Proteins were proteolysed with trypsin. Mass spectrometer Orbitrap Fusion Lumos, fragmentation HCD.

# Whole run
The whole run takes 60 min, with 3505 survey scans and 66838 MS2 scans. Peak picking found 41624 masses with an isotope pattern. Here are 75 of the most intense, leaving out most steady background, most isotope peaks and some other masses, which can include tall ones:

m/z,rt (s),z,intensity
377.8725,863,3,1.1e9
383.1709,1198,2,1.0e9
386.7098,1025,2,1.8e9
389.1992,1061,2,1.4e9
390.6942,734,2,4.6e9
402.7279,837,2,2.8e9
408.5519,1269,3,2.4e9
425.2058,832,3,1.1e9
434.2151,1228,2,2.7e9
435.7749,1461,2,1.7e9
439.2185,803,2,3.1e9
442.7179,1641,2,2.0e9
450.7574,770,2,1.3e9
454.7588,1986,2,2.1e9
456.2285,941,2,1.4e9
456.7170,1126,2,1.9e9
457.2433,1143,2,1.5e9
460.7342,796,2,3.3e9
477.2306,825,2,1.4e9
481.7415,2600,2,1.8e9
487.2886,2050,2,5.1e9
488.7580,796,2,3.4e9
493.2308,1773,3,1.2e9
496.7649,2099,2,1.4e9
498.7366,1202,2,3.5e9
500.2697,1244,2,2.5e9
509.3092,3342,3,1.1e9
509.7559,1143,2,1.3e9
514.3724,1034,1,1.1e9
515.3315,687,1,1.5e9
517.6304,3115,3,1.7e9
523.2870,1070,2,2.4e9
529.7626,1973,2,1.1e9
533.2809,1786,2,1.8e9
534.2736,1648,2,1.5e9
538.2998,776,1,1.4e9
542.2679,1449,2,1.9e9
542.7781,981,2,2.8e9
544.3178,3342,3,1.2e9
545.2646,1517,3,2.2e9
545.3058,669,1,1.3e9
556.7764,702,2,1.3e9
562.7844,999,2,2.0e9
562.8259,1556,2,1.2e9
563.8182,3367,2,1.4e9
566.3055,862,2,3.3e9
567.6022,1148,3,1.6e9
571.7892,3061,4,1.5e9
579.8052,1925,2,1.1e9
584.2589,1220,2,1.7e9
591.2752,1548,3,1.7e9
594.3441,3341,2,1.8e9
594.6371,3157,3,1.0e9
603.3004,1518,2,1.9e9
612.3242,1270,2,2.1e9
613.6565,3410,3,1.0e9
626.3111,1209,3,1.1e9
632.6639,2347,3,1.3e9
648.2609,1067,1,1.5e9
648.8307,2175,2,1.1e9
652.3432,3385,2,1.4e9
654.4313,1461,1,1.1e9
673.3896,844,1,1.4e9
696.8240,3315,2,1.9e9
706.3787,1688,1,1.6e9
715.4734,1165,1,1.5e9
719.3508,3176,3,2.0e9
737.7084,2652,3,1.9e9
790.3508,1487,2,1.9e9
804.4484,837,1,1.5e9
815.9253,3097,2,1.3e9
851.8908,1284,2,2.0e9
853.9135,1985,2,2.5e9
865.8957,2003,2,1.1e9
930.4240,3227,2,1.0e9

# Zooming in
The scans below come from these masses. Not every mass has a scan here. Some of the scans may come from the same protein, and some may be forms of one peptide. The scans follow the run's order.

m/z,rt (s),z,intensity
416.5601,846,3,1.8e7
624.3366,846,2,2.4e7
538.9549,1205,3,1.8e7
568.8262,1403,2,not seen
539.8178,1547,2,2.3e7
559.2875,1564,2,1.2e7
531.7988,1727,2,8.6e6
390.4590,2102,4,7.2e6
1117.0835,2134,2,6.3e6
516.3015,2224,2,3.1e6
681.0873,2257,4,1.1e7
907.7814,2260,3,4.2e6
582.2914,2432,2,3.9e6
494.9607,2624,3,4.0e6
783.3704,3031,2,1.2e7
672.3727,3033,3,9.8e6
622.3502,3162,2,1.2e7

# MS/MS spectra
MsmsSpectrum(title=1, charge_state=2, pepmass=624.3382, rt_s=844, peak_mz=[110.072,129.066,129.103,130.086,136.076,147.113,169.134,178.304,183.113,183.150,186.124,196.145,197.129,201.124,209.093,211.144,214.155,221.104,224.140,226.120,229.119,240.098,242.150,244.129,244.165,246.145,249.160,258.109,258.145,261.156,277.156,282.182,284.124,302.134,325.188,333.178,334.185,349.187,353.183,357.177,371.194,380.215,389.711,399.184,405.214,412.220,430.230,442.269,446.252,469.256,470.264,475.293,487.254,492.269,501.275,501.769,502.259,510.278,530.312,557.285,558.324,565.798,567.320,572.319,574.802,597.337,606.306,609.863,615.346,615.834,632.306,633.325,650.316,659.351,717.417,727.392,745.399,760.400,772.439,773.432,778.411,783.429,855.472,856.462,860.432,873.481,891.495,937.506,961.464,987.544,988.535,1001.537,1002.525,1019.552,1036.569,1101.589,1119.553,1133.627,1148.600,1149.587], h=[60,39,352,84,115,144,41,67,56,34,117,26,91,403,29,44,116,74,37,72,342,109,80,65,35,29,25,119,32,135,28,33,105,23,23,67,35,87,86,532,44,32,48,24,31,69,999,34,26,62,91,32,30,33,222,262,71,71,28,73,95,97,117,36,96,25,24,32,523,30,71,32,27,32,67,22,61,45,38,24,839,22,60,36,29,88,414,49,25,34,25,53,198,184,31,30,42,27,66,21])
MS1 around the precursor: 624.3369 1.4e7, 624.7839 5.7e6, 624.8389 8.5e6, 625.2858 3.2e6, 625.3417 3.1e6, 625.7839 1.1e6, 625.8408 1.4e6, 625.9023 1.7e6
Candidate sequences:
* VEQLYGKPGEK	99%
Fragment ions:
430.230	y4
778.411	y7
357.177	b3
615.346	y6
891.495	y8
201.124	a2
129.103	y1-H2O
229.119	b2
501.769	y9-NH3^2+
501.275	y9-H2O^2+
1002.525	y9-NH3
1019.552	y9
147.113	y1
258.109	int(EQ)
186.124	int(GK)
214.155	int(QL-CO)
136.076	Imm-Y
240.098	int(EQ-H2O)
284.124	int(PGE)
565.798	y10-H2O^2+
574.802	y10^2+
558.324	y5
470.264	b4
873.481	y8-H2O
349.187	int(YGK)
353.183	int(EQL-H2O)
130.086	y1-NH3
242.150	int(QL)
510.278	y9^2+
412.220	y4-H2O
333.178	y3
1148.600	y10
1001.537	y9-H2O
389.711	y7^2+
760.400	y7-H2O
371.194	int(EQL)
442.269	a4
633.325	b5
258.145	y2-H2O
405.214	int(QLY)
277.156	int(LY)
446.252	y8^2+
597.337	y6-H2O
249.160	int(LY-CO)

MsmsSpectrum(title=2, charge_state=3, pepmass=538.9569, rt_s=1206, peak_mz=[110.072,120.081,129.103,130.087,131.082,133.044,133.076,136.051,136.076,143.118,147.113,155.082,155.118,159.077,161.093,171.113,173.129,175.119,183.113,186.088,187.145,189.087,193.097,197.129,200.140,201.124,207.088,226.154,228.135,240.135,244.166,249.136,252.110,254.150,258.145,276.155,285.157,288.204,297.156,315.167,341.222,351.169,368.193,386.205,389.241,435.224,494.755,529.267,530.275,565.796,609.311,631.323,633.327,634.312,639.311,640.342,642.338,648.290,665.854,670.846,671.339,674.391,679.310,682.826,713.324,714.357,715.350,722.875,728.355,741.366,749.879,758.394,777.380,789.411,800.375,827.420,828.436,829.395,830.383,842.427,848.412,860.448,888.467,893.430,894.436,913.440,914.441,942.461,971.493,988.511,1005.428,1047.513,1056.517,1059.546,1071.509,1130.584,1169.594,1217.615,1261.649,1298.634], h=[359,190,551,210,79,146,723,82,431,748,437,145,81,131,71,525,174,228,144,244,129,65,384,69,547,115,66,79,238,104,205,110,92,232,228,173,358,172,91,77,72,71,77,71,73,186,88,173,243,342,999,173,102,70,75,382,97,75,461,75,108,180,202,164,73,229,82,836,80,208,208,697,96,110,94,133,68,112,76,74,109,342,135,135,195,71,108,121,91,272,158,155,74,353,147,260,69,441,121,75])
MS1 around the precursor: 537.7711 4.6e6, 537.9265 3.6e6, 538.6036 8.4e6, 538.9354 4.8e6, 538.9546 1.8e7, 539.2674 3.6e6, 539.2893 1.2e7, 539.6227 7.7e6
Candidate sequences:
* VANLSAAQADRE[+14.0157]VEK	40%
* VANLSAAQADR[+14.0157]EVEK	40%
* another sequence or form	20%
Fragment ions, assuming the first:
609.311	y11^2+
722.875	y13^2+
143.118	a2
758.394	y14^2+
129.103	y1-H2O
200.140	int(NL-CO)
171.113	b2
665.854	y12^2+
1217.615	y11
147.113	y1
285.157	b3
1059.546	y9
860.448	y7
565.796	y10^2+
988.511	y8
1130.584	y10
186.088	int(AN)
530.275	y9^2+
228.135	int(NL)
714.357	y13-NH3^2+
258.145	y2-H2O
130.087	y1-NH3
749.879	y14-NH3^2+
674.391	y5
173.129	int(LS-CO)
276.155	y2
183.113	int(LS-H2O)
159.077	int(SA)
201.124	int(LS)
789.411	y6
297.156	int(NLS-H2O)
494.755	y8^2+
131.082	int(SA-CO)
315.167	int(NLS)
386.205	y6-H2O^2+

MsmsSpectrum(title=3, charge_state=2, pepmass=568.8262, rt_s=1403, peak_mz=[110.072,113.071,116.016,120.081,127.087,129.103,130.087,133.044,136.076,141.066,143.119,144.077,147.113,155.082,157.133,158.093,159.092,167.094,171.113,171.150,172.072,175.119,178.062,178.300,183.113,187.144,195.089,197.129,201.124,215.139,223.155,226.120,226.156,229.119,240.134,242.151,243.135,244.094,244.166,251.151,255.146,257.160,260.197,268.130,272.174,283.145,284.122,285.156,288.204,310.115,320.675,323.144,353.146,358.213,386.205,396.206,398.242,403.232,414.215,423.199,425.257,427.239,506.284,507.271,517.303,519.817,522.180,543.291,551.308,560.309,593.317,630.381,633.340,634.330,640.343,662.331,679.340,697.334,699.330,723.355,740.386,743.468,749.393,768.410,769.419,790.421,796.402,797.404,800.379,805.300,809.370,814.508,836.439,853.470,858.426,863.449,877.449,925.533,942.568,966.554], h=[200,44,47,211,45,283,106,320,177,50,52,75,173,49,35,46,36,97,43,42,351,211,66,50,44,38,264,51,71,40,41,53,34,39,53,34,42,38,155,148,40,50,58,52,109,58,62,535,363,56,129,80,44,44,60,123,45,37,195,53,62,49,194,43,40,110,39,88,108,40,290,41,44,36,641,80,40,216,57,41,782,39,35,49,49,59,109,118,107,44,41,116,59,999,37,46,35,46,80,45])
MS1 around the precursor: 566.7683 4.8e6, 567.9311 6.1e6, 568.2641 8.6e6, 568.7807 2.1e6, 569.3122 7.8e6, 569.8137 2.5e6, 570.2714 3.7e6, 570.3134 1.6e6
Candidate sequences:
* GHQALLEQLK	90%
Fragment ions:
129.103	y1-H2O
195.089	b2
110.072	Imm-H
147.113	y1
814.508	y7
130.087	y1-NH3
167.094	a2
942.568	y8
323.144	b3
260.197	y2
925.533	y8-NH3
507.271	b5
630.381	y5
517.303	y4
560.309	prec-NH3^2+
743.468	y6
877.449	b8
749.393	b7
Probable second peptide in the scan: NGIIFSPHPR (2+), giving b2 172.072, y1 175.119, y2 272.174, b3 285.156, b4 398.242, y4 506.284, y5 593.317, y6 740.386, y7 853.470, y8 966.554

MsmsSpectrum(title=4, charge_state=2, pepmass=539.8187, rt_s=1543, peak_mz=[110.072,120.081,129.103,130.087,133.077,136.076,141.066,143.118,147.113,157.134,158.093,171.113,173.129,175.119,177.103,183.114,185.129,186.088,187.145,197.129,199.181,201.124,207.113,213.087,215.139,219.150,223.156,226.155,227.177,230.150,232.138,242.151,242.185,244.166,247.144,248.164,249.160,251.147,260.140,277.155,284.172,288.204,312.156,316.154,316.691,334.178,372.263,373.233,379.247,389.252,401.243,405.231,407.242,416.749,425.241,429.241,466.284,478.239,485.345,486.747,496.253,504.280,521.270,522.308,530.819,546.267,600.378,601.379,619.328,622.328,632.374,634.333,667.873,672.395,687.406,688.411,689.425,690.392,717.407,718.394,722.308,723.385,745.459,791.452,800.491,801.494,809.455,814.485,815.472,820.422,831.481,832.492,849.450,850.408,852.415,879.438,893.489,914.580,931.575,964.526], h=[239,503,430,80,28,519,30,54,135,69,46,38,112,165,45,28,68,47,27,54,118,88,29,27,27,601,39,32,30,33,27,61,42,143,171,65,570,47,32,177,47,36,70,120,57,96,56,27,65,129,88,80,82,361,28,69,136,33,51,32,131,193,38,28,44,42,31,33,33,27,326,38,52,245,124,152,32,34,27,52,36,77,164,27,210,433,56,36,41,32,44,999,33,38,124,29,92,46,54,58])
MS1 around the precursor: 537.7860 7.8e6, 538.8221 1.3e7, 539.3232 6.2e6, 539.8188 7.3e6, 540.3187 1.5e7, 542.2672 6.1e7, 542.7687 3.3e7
Candidate sequences:
* FVSLKDTIR	99%
Fragment ions:
832.492	y7
219.150	a2
120.081	Imm-F
416.749	y7^2+
632.374	y5
504.280	y4
247.144	b2
175.119	y1
745.459	y6
466.284	y8^2+
389.252	y3
334.178	b3
316.691	y5^2+
158.093	y1-NH3
815.472	y7-NH3
814.485	y7-H2O
288.204	y2
373.233	y6^2+

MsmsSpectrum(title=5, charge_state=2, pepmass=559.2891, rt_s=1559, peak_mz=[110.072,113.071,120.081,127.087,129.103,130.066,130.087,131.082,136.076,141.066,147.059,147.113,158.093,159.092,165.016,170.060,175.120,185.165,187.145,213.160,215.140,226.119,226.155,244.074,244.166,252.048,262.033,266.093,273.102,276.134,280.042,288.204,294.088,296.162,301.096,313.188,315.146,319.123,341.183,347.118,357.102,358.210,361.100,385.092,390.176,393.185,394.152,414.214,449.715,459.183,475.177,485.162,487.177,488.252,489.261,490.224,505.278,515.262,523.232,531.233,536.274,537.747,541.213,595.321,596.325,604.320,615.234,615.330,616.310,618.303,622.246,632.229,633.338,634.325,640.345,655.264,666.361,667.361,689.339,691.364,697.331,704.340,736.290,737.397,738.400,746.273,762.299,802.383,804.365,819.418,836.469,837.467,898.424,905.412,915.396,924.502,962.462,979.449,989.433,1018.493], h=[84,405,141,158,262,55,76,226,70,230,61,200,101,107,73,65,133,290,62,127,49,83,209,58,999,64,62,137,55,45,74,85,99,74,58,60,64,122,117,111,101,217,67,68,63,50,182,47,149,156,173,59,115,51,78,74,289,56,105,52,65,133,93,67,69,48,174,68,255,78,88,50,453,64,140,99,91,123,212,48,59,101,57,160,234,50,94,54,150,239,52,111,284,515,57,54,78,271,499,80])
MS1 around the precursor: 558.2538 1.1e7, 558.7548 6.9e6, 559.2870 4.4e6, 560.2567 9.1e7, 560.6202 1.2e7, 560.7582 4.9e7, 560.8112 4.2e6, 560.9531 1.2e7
Candidate sequences:
* VLTDAEWQR	90%
Fragment ions:
905.412	y7
185.165	a2
689.339	y5
804.365	y6
175.120	y1
213.160	b2
159.092	Imm-W
158.093	y1-NH3
1018.493	y8
489.261	y3
618.303	y4

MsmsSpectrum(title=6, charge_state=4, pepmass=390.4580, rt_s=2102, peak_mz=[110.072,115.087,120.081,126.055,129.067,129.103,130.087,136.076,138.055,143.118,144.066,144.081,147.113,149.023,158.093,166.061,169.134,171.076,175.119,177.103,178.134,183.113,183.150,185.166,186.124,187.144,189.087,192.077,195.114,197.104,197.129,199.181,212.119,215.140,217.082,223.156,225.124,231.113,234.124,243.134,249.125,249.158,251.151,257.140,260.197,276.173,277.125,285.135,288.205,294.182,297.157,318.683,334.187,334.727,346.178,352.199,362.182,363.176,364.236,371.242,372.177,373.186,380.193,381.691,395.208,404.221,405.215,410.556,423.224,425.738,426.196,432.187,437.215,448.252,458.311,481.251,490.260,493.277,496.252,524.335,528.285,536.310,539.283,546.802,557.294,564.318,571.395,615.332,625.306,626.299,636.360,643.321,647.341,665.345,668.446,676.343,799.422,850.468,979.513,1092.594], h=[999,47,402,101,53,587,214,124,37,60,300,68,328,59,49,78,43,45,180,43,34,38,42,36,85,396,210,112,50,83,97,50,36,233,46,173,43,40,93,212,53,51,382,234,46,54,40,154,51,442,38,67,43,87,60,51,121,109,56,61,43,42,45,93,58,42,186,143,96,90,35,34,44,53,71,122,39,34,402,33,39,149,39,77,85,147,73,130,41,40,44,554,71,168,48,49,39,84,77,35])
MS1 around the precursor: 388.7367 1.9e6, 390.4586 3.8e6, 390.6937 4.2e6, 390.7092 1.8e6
Candidate sequences:
* DTLHLEGKELEFK	99%
Fragment ions:
110.072	Imm-H
129.103	y1-H2O
294.182	y2
120.081	Imm-F
147.113	y1
130.087	y1-NH3
189.087	a2
405.215	y3-H2O
536.310	y4
410.556	y10^3+
615.332	y10^2+
481.251	y8-H2O^2+
362.182	int(HLE-H2O)
423.224	y3
425.738	y7^2+
850.468	y7
979.513	y8
546.802	y9^2+
647.341	y5-H2O
346.178	b6-H2O^2+
364.236	int(LHL)
276.173	y2-H2O
448.252	y11^3+
352.199	int(TLH)
217.082	b2
380.193	int(HLE)
437.215	int(HLEG)
372.177	int(ELE)
334.187	int(TLH-H2O)
490.260	y8^2+
212.119	y3^2+
1092.594	y9
493.277	int(LHLE)

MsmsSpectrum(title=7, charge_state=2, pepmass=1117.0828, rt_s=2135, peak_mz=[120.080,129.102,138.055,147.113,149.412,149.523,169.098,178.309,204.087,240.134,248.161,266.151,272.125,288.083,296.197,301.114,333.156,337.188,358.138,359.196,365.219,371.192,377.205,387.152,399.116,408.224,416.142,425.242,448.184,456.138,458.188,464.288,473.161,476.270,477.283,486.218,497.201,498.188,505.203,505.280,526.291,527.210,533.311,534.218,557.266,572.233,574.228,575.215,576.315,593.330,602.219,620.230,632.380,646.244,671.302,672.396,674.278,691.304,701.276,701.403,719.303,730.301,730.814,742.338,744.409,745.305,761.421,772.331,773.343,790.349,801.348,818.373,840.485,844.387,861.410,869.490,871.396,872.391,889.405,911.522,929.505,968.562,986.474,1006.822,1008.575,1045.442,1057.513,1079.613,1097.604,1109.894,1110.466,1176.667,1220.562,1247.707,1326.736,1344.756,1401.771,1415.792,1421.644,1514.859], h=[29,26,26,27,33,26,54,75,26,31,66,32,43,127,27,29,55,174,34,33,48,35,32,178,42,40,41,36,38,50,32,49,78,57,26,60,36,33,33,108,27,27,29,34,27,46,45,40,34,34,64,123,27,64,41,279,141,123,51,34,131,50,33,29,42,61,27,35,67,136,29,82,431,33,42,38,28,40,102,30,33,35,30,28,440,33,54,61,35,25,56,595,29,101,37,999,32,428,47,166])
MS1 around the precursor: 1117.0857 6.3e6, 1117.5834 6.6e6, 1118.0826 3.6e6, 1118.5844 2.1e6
Candidate sequences:
* FGQDD[+57.0215]VVAPAPAPAPAPVVETK	45%
* FGQD[+57.0215]DVVAPAPAPAPAPVVETK	25%
* another sequence or form	30%
Fragment ions, assuming the first:
1344.756	y14
1176.667	y12
1008.575	y10
840.485	y8
1415.792	y15
672.396	y6
387.152	int(DD[+57.0215]V)
337.188	int(APAP)
1514.859	y16
719.303	b6
288.083	int(DD[+57.0215])
691.304	a6
620.230	b5
505.280	int(PAPAPA)
889.405	b8
1247.707	y13
818.373	b7
473.161	int(GQDD[+57.0215])
248.161	y2
602.219	b5-H2O
1079.613	y11
486.218	int(DD[+57.0215]VV)
476.270	y4
333.156	b3
169.098	int(AP)
464.288	int(PAPVV)
365.219	int(PAPV)
272.125	int(D[+57.0215]V)
861.410	a8
416.142	int(QDD[+57.0215])
872.391	b8-NH3
448.184	b4
1326.736	y14-H2O
425.242	int(PVVE)
371.192	int(D[+57.0215]VV)
593.330	int(PAPVVE)
359.196	y3-H2O
266.151	int(PAP)
377.205	y3
240.134	int(APA)
911.522	y9
801.348	b7-NH3
301.114	int(GQD)
120.080	Imm-F
533.311	int(PAPAPV)
871.396	b8-H2O
296.197	int(PVV)
526.291	int(PVVET)
147.113	y1
129.102	y1-H2O

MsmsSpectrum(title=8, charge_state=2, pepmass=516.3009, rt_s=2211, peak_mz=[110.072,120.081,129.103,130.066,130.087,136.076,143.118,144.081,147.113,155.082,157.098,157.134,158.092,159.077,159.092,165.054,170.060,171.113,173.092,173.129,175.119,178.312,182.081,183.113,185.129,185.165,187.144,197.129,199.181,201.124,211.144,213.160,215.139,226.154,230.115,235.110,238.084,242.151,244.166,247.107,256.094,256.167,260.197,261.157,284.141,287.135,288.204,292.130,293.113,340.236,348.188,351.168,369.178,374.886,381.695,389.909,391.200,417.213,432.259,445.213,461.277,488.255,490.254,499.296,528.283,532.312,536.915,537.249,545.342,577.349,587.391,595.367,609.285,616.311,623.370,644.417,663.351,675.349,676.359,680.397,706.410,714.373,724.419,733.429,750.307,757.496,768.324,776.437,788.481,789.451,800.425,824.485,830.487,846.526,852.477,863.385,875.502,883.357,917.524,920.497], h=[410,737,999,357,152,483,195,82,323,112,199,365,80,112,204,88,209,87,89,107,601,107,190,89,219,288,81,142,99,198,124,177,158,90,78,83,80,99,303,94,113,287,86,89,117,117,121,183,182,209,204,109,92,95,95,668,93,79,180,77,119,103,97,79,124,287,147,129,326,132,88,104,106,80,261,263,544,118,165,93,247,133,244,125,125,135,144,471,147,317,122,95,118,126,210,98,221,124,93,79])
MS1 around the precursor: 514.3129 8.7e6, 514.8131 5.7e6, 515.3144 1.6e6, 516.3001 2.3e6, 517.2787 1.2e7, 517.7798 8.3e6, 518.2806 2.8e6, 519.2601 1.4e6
Candidate sequences:
* GVVLMALSNK	99%
Fragment ions:
129.103	a2
663.351	y6
776.437	y7
147.113	y1
256.167	b3
532.312	y5
875.502	y8
348.188	y3
157.098	b2
130.087	y1-NH3
461.277	y4
261.157	y2

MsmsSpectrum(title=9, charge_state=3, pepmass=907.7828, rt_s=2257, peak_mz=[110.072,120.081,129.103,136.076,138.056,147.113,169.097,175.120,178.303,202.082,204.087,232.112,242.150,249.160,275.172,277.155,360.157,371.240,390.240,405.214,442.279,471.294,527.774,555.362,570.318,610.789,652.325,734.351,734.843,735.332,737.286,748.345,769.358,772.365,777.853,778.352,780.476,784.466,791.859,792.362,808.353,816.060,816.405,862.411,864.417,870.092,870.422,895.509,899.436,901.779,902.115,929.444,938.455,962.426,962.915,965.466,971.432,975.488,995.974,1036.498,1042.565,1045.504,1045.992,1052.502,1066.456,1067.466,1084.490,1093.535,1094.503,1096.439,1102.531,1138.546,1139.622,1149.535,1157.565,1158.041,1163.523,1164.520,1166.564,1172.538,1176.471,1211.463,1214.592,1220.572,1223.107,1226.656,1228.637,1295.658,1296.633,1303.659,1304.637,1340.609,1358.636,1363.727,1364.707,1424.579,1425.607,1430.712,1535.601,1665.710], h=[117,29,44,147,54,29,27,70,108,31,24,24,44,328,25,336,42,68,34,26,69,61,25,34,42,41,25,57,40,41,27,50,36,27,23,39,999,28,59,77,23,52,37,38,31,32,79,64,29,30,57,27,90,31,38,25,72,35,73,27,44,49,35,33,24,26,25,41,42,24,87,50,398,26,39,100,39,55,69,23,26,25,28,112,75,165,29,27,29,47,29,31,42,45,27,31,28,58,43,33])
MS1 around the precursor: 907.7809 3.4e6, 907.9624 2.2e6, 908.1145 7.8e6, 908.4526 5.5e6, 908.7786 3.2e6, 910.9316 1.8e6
Candidate sequences:
* IYIQNVDHC[+57.0215]NTHSPFDPQIAPVR	99%
Fragment ions:
780.476	y7
1139.622	y10
277.155	b2
249.160	a2
1226.656	y11
136.076	Imm-Y
110.072	Imm-H
1158.041	y20-NH3^2+
938.455	y16^2+
1102.531	y19^2+
870.422	y22^3+ isotope
792.362	b13^2+ isotope
1223.107	y21^2+
995.974	y17^2+
971.432	b16^2+
175.120	y1
442.279	y4
1166.564	y20^2+
371.240	y3
895.509	y8
791.859	b13^2+
902.115	prec-NH3^3+
748.345	b12^2+
1045.504	y18^2+
1363.727	y12
242.150	int(IQ)
1042.565	y9
360.157	int(PFD)
570.318	y10^2+
1358.636	b11
1093.535	y19-H2O^2+
1157.565	y20-H2O^2+
962.915	b16-NH3^2+
390.240	b3
555.362	y5
870.092	y22^3+
962.426	b16-H2O^2+
1340.609	b11-H2O
901.779	prec-H2O^3+
120.081	Imm-F
1304.637	y22^2+
1214.592	y21-NH3^2+
1036.498	y18-H2O^2+
929.444	y16-H2O^2+
169.097	int(AP)
405.214	int(YIQ)

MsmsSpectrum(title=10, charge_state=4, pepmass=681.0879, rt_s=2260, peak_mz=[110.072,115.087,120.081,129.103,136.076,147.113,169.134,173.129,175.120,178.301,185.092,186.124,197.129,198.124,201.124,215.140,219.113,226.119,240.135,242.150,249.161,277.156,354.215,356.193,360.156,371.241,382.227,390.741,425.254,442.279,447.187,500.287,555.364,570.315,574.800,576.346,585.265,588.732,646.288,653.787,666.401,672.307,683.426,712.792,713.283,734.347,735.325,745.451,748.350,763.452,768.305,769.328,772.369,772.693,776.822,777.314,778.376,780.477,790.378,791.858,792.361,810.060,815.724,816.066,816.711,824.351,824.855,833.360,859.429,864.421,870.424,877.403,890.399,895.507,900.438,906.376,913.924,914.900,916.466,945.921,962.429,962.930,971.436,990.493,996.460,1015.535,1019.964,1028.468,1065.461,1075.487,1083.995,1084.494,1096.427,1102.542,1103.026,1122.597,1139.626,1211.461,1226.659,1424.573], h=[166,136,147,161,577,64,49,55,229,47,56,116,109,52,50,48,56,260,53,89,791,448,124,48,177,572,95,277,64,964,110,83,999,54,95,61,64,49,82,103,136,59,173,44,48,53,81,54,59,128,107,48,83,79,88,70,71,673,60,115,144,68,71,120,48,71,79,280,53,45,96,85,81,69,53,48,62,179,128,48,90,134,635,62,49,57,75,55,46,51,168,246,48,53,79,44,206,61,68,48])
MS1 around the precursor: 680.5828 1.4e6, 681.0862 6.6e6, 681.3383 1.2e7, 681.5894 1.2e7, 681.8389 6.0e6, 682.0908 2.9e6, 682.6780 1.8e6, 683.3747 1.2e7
The same neutral mass as scan 9, at another charge and at about the same time. Shared peaks include that scan's y3, y4, y5, y7, y8, y10, y10^2+ and y11.
Candidate sequences:
* IYIQNVDHC[+57.0215]NTHSPFDPQIAPVR	99%
Fragment ions:
555.364	y5
442.279	y4
249.161	a2
780.477	y7
971.436	b16^2+
136.076	Imm-Y
371.241	y3
277.156	b2
390.741	y7^2+
226.119	int(PQ)
1084.494	b18^2+ isotope
175.120	y1
1139.626	y10
360.156	int(PFD)
683.426	y6
1083.995	b18^2+
110.072	Imm-H
120.081	Imm-F
792.361	b13^2+ isotope
666.401	y6-NH3
962.930	b16-NH3^2+
763.452	y7-NH3
354.215	y3-NH3
186.124	y3^2+
791.858	b13^2+
447.187	int(SPFD)
197.129	int(PV)
382.227	y7-NH3^2+
962.429	b16-H2O^2+
242.150	int(IQ)
500.287	b4-H2O
1019.964	b17^2+
815.724	y21^3+
895.507	y8
1226.659	y11
585.265	int(PFDPQ)
425.254	y4-NH3
913.924	b15^2+
748.350	b12^2+
185.092	int(SP)
570.315	y10^2+
198.124	int(PQ-CO)
1075.487	b18-NH3^2+
169.134	int(PV-CO)
356.193	int(IQN)
1122.597	y10-NH3

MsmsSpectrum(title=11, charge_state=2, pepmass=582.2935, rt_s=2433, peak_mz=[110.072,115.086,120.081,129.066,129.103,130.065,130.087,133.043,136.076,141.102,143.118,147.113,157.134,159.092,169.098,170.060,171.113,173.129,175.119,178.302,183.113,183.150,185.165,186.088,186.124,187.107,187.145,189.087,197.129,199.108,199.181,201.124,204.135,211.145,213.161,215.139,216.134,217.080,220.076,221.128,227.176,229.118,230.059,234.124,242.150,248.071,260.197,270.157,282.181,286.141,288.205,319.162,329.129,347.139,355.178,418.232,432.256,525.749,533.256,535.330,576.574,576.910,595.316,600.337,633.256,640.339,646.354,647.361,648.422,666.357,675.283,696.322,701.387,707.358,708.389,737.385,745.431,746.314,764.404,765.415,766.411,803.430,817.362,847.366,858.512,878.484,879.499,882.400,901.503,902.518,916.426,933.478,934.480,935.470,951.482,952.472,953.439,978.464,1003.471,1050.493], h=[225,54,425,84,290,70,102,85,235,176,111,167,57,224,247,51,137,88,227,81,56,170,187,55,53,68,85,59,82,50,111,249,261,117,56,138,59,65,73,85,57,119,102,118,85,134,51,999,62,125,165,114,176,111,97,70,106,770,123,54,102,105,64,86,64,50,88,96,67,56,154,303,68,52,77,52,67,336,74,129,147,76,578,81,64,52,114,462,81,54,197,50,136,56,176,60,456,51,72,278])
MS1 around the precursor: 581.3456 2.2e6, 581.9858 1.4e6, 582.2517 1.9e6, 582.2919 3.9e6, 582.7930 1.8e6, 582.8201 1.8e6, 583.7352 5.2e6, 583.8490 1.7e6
Candidate sequences:
* IPAWYDVN[+0.9840]GK	99%
Fragment ions:
525.749	y9^2+
882.400	y7
953.439	y8
696.322	y6
129.103	y1-H2O
1050.493	y9
204.135	y2
136.076	Imm-Y
159.092	Imm-W
183.150	a2
147.113	y1
533.256	y5
211.145	b2
319.162	y3
130.087	y1-NH3
355.178	int(PAW)
418.232	y4
187.107	y2-NH3
282.181	b3
186.124	y2-H2O

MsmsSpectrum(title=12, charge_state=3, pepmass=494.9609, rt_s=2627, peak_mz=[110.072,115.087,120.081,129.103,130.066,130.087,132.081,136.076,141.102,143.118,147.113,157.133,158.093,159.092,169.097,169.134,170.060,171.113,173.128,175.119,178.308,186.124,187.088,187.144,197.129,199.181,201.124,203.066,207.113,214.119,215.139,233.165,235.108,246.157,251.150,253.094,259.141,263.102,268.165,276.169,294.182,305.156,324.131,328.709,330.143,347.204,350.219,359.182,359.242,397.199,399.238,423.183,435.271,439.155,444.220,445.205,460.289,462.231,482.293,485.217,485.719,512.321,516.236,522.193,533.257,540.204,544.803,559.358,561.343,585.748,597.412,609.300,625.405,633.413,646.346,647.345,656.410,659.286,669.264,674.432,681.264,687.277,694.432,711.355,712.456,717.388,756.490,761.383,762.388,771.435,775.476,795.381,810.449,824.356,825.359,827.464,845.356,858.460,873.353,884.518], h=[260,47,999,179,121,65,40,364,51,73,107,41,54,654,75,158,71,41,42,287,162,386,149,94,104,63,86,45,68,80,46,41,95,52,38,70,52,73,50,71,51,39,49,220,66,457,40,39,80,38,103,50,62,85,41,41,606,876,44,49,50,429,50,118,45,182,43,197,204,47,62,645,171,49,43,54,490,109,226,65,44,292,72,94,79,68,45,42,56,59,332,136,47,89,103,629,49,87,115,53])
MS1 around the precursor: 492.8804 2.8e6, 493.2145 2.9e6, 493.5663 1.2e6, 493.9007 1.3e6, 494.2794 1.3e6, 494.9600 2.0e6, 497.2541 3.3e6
Candidate sequences: none found

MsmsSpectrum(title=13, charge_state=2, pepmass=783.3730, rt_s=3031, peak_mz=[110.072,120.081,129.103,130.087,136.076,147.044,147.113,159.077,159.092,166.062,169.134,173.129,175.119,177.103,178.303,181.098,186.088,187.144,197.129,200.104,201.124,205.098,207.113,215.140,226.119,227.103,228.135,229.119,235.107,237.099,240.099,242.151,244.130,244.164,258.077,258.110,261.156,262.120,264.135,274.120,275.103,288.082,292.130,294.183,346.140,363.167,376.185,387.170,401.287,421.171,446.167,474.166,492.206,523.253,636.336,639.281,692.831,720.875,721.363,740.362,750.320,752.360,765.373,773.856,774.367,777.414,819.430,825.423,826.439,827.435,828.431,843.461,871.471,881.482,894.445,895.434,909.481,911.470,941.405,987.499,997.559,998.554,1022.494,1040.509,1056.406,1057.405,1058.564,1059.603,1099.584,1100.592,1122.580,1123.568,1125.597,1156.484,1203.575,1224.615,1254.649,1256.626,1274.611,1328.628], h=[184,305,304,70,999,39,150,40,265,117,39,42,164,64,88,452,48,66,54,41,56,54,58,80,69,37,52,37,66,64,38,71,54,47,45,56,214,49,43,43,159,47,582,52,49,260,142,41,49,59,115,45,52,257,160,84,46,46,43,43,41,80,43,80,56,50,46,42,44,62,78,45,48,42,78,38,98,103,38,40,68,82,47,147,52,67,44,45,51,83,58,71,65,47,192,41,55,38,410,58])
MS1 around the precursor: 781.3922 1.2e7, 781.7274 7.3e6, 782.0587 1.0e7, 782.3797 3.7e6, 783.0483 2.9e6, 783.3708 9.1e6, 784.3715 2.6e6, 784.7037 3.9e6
Candidate sequences:
* YQAYEQFLFDNK	99%
Fragment ions:
136.076	Imm-Y
292.130	b2
1274.611	y10
120.081	Imm-F
129.103	y1-H2O
363.167	b3
523.253	y4
261.156	y2
1203.575	y9
636.336	y5
275.103	b2-NH3
147.113	y1
1040.509	y8
376.185	y3
911.470	y7
894.445	y7-NH3
130.087	y1-NH3
235.107	int(AY)
421.171	int(YEQ)
207.113	int(AY-CO)
258.110	int(EQ)
774.367	prec-H2O^2+
244.130	y2-NH3
346.140	b3-NH3
1022.494	y8-H2O
692.831	y11-H2O^2+
264.135	a2
274.120	b2-H2O
200.104	int(QA)
240.099	int(EQ-H2O)

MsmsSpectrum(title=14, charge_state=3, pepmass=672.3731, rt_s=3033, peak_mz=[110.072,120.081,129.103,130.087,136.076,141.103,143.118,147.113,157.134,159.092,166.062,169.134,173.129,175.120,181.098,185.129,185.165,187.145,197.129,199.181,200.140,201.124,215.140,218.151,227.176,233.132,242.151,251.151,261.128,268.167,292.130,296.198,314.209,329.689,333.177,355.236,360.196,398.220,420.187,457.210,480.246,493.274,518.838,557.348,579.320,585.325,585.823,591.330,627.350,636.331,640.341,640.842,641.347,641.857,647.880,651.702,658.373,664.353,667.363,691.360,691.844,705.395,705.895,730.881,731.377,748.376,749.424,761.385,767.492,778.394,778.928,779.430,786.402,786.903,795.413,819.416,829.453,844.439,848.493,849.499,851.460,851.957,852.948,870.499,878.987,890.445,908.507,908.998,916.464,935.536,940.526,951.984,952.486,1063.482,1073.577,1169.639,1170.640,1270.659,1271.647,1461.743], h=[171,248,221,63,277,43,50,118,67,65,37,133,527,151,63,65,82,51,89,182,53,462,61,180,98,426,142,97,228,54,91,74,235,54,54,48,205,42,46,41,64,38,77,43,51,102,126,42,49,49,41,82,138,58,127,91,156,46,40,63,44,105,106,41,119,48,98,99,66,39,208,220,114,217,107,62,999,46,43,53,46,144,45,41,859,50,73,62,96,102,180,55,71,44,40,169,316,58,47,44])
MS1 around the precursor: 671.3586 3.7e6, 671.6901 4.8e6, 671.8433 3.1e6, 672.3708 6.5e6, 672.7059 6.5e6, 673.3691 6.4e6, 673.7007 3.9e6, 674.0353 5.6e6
Candidate sequences:
* SLLLQYQPSHVAVVFDAK	99%
Fragment ions:
829.453	b7-NH3
173.129	a2
201.124	b2
136.076	Imm-Y
120.081	Imm-F
314.209	b3
129.103	y1-H2O
218.151	y2
110.072	Imm-H
1169.639	y11
585.823	y11^2+ isotope
147.113	y1
786.402	y14-NH3^2+
585.325	y11^2+
749.424	y7
640.842	y12-NH3^2+
296.198	b3-H2O
480.246	y4
130.087	y1-NH3
333.177	y3
200.140	y2-H2O
579.320	y5
355.236	int(LLQ)
851.460	y15^2+
420.187	int(QYQ)
848.493	y8
591.330	int(PSHVAV)
640.341	y12-H2O^2+
730.881	y13^2+
493.274	y9^2+

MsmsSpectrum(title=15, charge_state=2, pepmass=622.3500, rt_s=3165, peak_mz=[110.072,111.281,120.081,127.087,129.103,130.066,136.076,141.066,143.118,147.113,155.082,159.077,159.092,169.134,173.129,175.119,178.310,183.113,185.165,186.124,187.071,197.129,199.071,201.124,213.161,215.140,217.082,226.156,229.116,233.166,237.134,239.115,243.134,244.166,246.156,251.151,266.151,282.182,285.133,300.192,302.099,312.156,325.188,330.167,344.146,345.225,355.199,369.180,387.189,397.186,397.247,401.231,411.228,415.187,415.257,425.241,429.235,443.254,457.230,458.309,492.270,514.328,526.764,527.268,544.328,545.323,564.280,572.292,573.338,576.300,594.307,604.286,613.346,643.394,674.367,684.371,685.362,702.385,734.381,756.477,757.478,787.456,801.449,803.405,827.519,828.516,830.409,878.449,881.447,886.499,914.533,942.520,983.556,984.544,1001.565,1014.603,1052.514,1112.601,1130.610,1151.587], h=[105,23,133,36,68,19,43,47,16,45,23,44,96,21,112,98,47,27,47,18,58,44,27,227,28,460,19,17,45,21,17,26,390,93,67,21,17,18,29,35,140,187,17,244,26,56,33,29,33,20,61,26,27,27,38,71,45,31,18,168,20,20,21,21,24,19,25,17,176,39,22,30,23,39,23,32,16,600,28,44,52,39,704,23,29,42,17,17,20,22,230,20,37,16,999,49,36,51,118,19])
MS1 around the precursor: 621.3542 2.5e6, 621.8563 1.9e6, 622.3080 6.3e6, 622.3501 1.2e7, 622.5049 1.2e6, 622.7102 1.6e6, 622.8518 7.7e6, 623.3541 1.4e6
Candidate sequences:
* LESLVEDLVAR	99%
Fragment ions:
1001.565	y9
801.449	y7
702.385	y6
215.140	a2
243.134	b2
330.167	b3
914.533	y8
201.124	int(SL)
312.156	b3-H2O
573.338	y5
458.309	y4
1130.610	y10
173.129	int(SL-CO)
175.119	y1
425.241	b4-H2O
246.156	y2
345.225	y3
1112.601	y10-H2O
185.165	int(LV-CO)
429.235	int(ESLV)
415.257	a4
983.556	y9-H2O
300.192	int(SLV)
684.371	y6-H2O
443.254	b4
213.161	int(LV)
183.113	int(SL-H2O)
199.071	int(ES-H2O)
401.231	y7^2+
344.146	int(VED)
613.346	prec-H2O^2+
217.082	int(ES)
457.230	int(LVED)
282.182	int(SLV-H2O)
984.544	y9-NH3

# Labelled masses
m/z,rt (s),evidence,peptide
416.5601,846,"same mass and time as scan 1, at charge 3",VEQLYGKPGEK
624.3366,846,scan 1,VEQLYGKPGEK
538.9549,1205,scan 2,VANLSAAQADRE[+14.0157]VEK (only a guess)
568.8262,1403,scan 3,GHQALLEQLK
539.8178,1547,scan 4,FVSLKDTIR
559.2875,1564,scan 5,VLTDAEWQR
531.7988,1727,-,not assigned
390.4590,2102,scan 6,DTLHLEGKELEFK
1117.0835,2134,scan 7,FGQDD[+57.0215]VVAPAPAPAPAPVVETK (only a guess)
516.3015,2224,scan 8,GVVLMALSNK
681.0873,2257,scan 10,IYIQNVDHC[+57.0215]NTHSPFDPQIAPVR
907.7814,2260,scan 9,IYIQNVDHC[+57.0215]NTHSPFDPQIAPVR
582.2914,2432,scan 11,IPAWYDVN[+0.9840]GK
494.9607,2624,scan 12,not assigned
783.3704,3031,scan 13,YQAYEQFLFDNK
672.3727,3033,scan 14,SLLLQYQPSHVAVVFDAK
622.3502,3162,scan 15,LESLVEDLVAR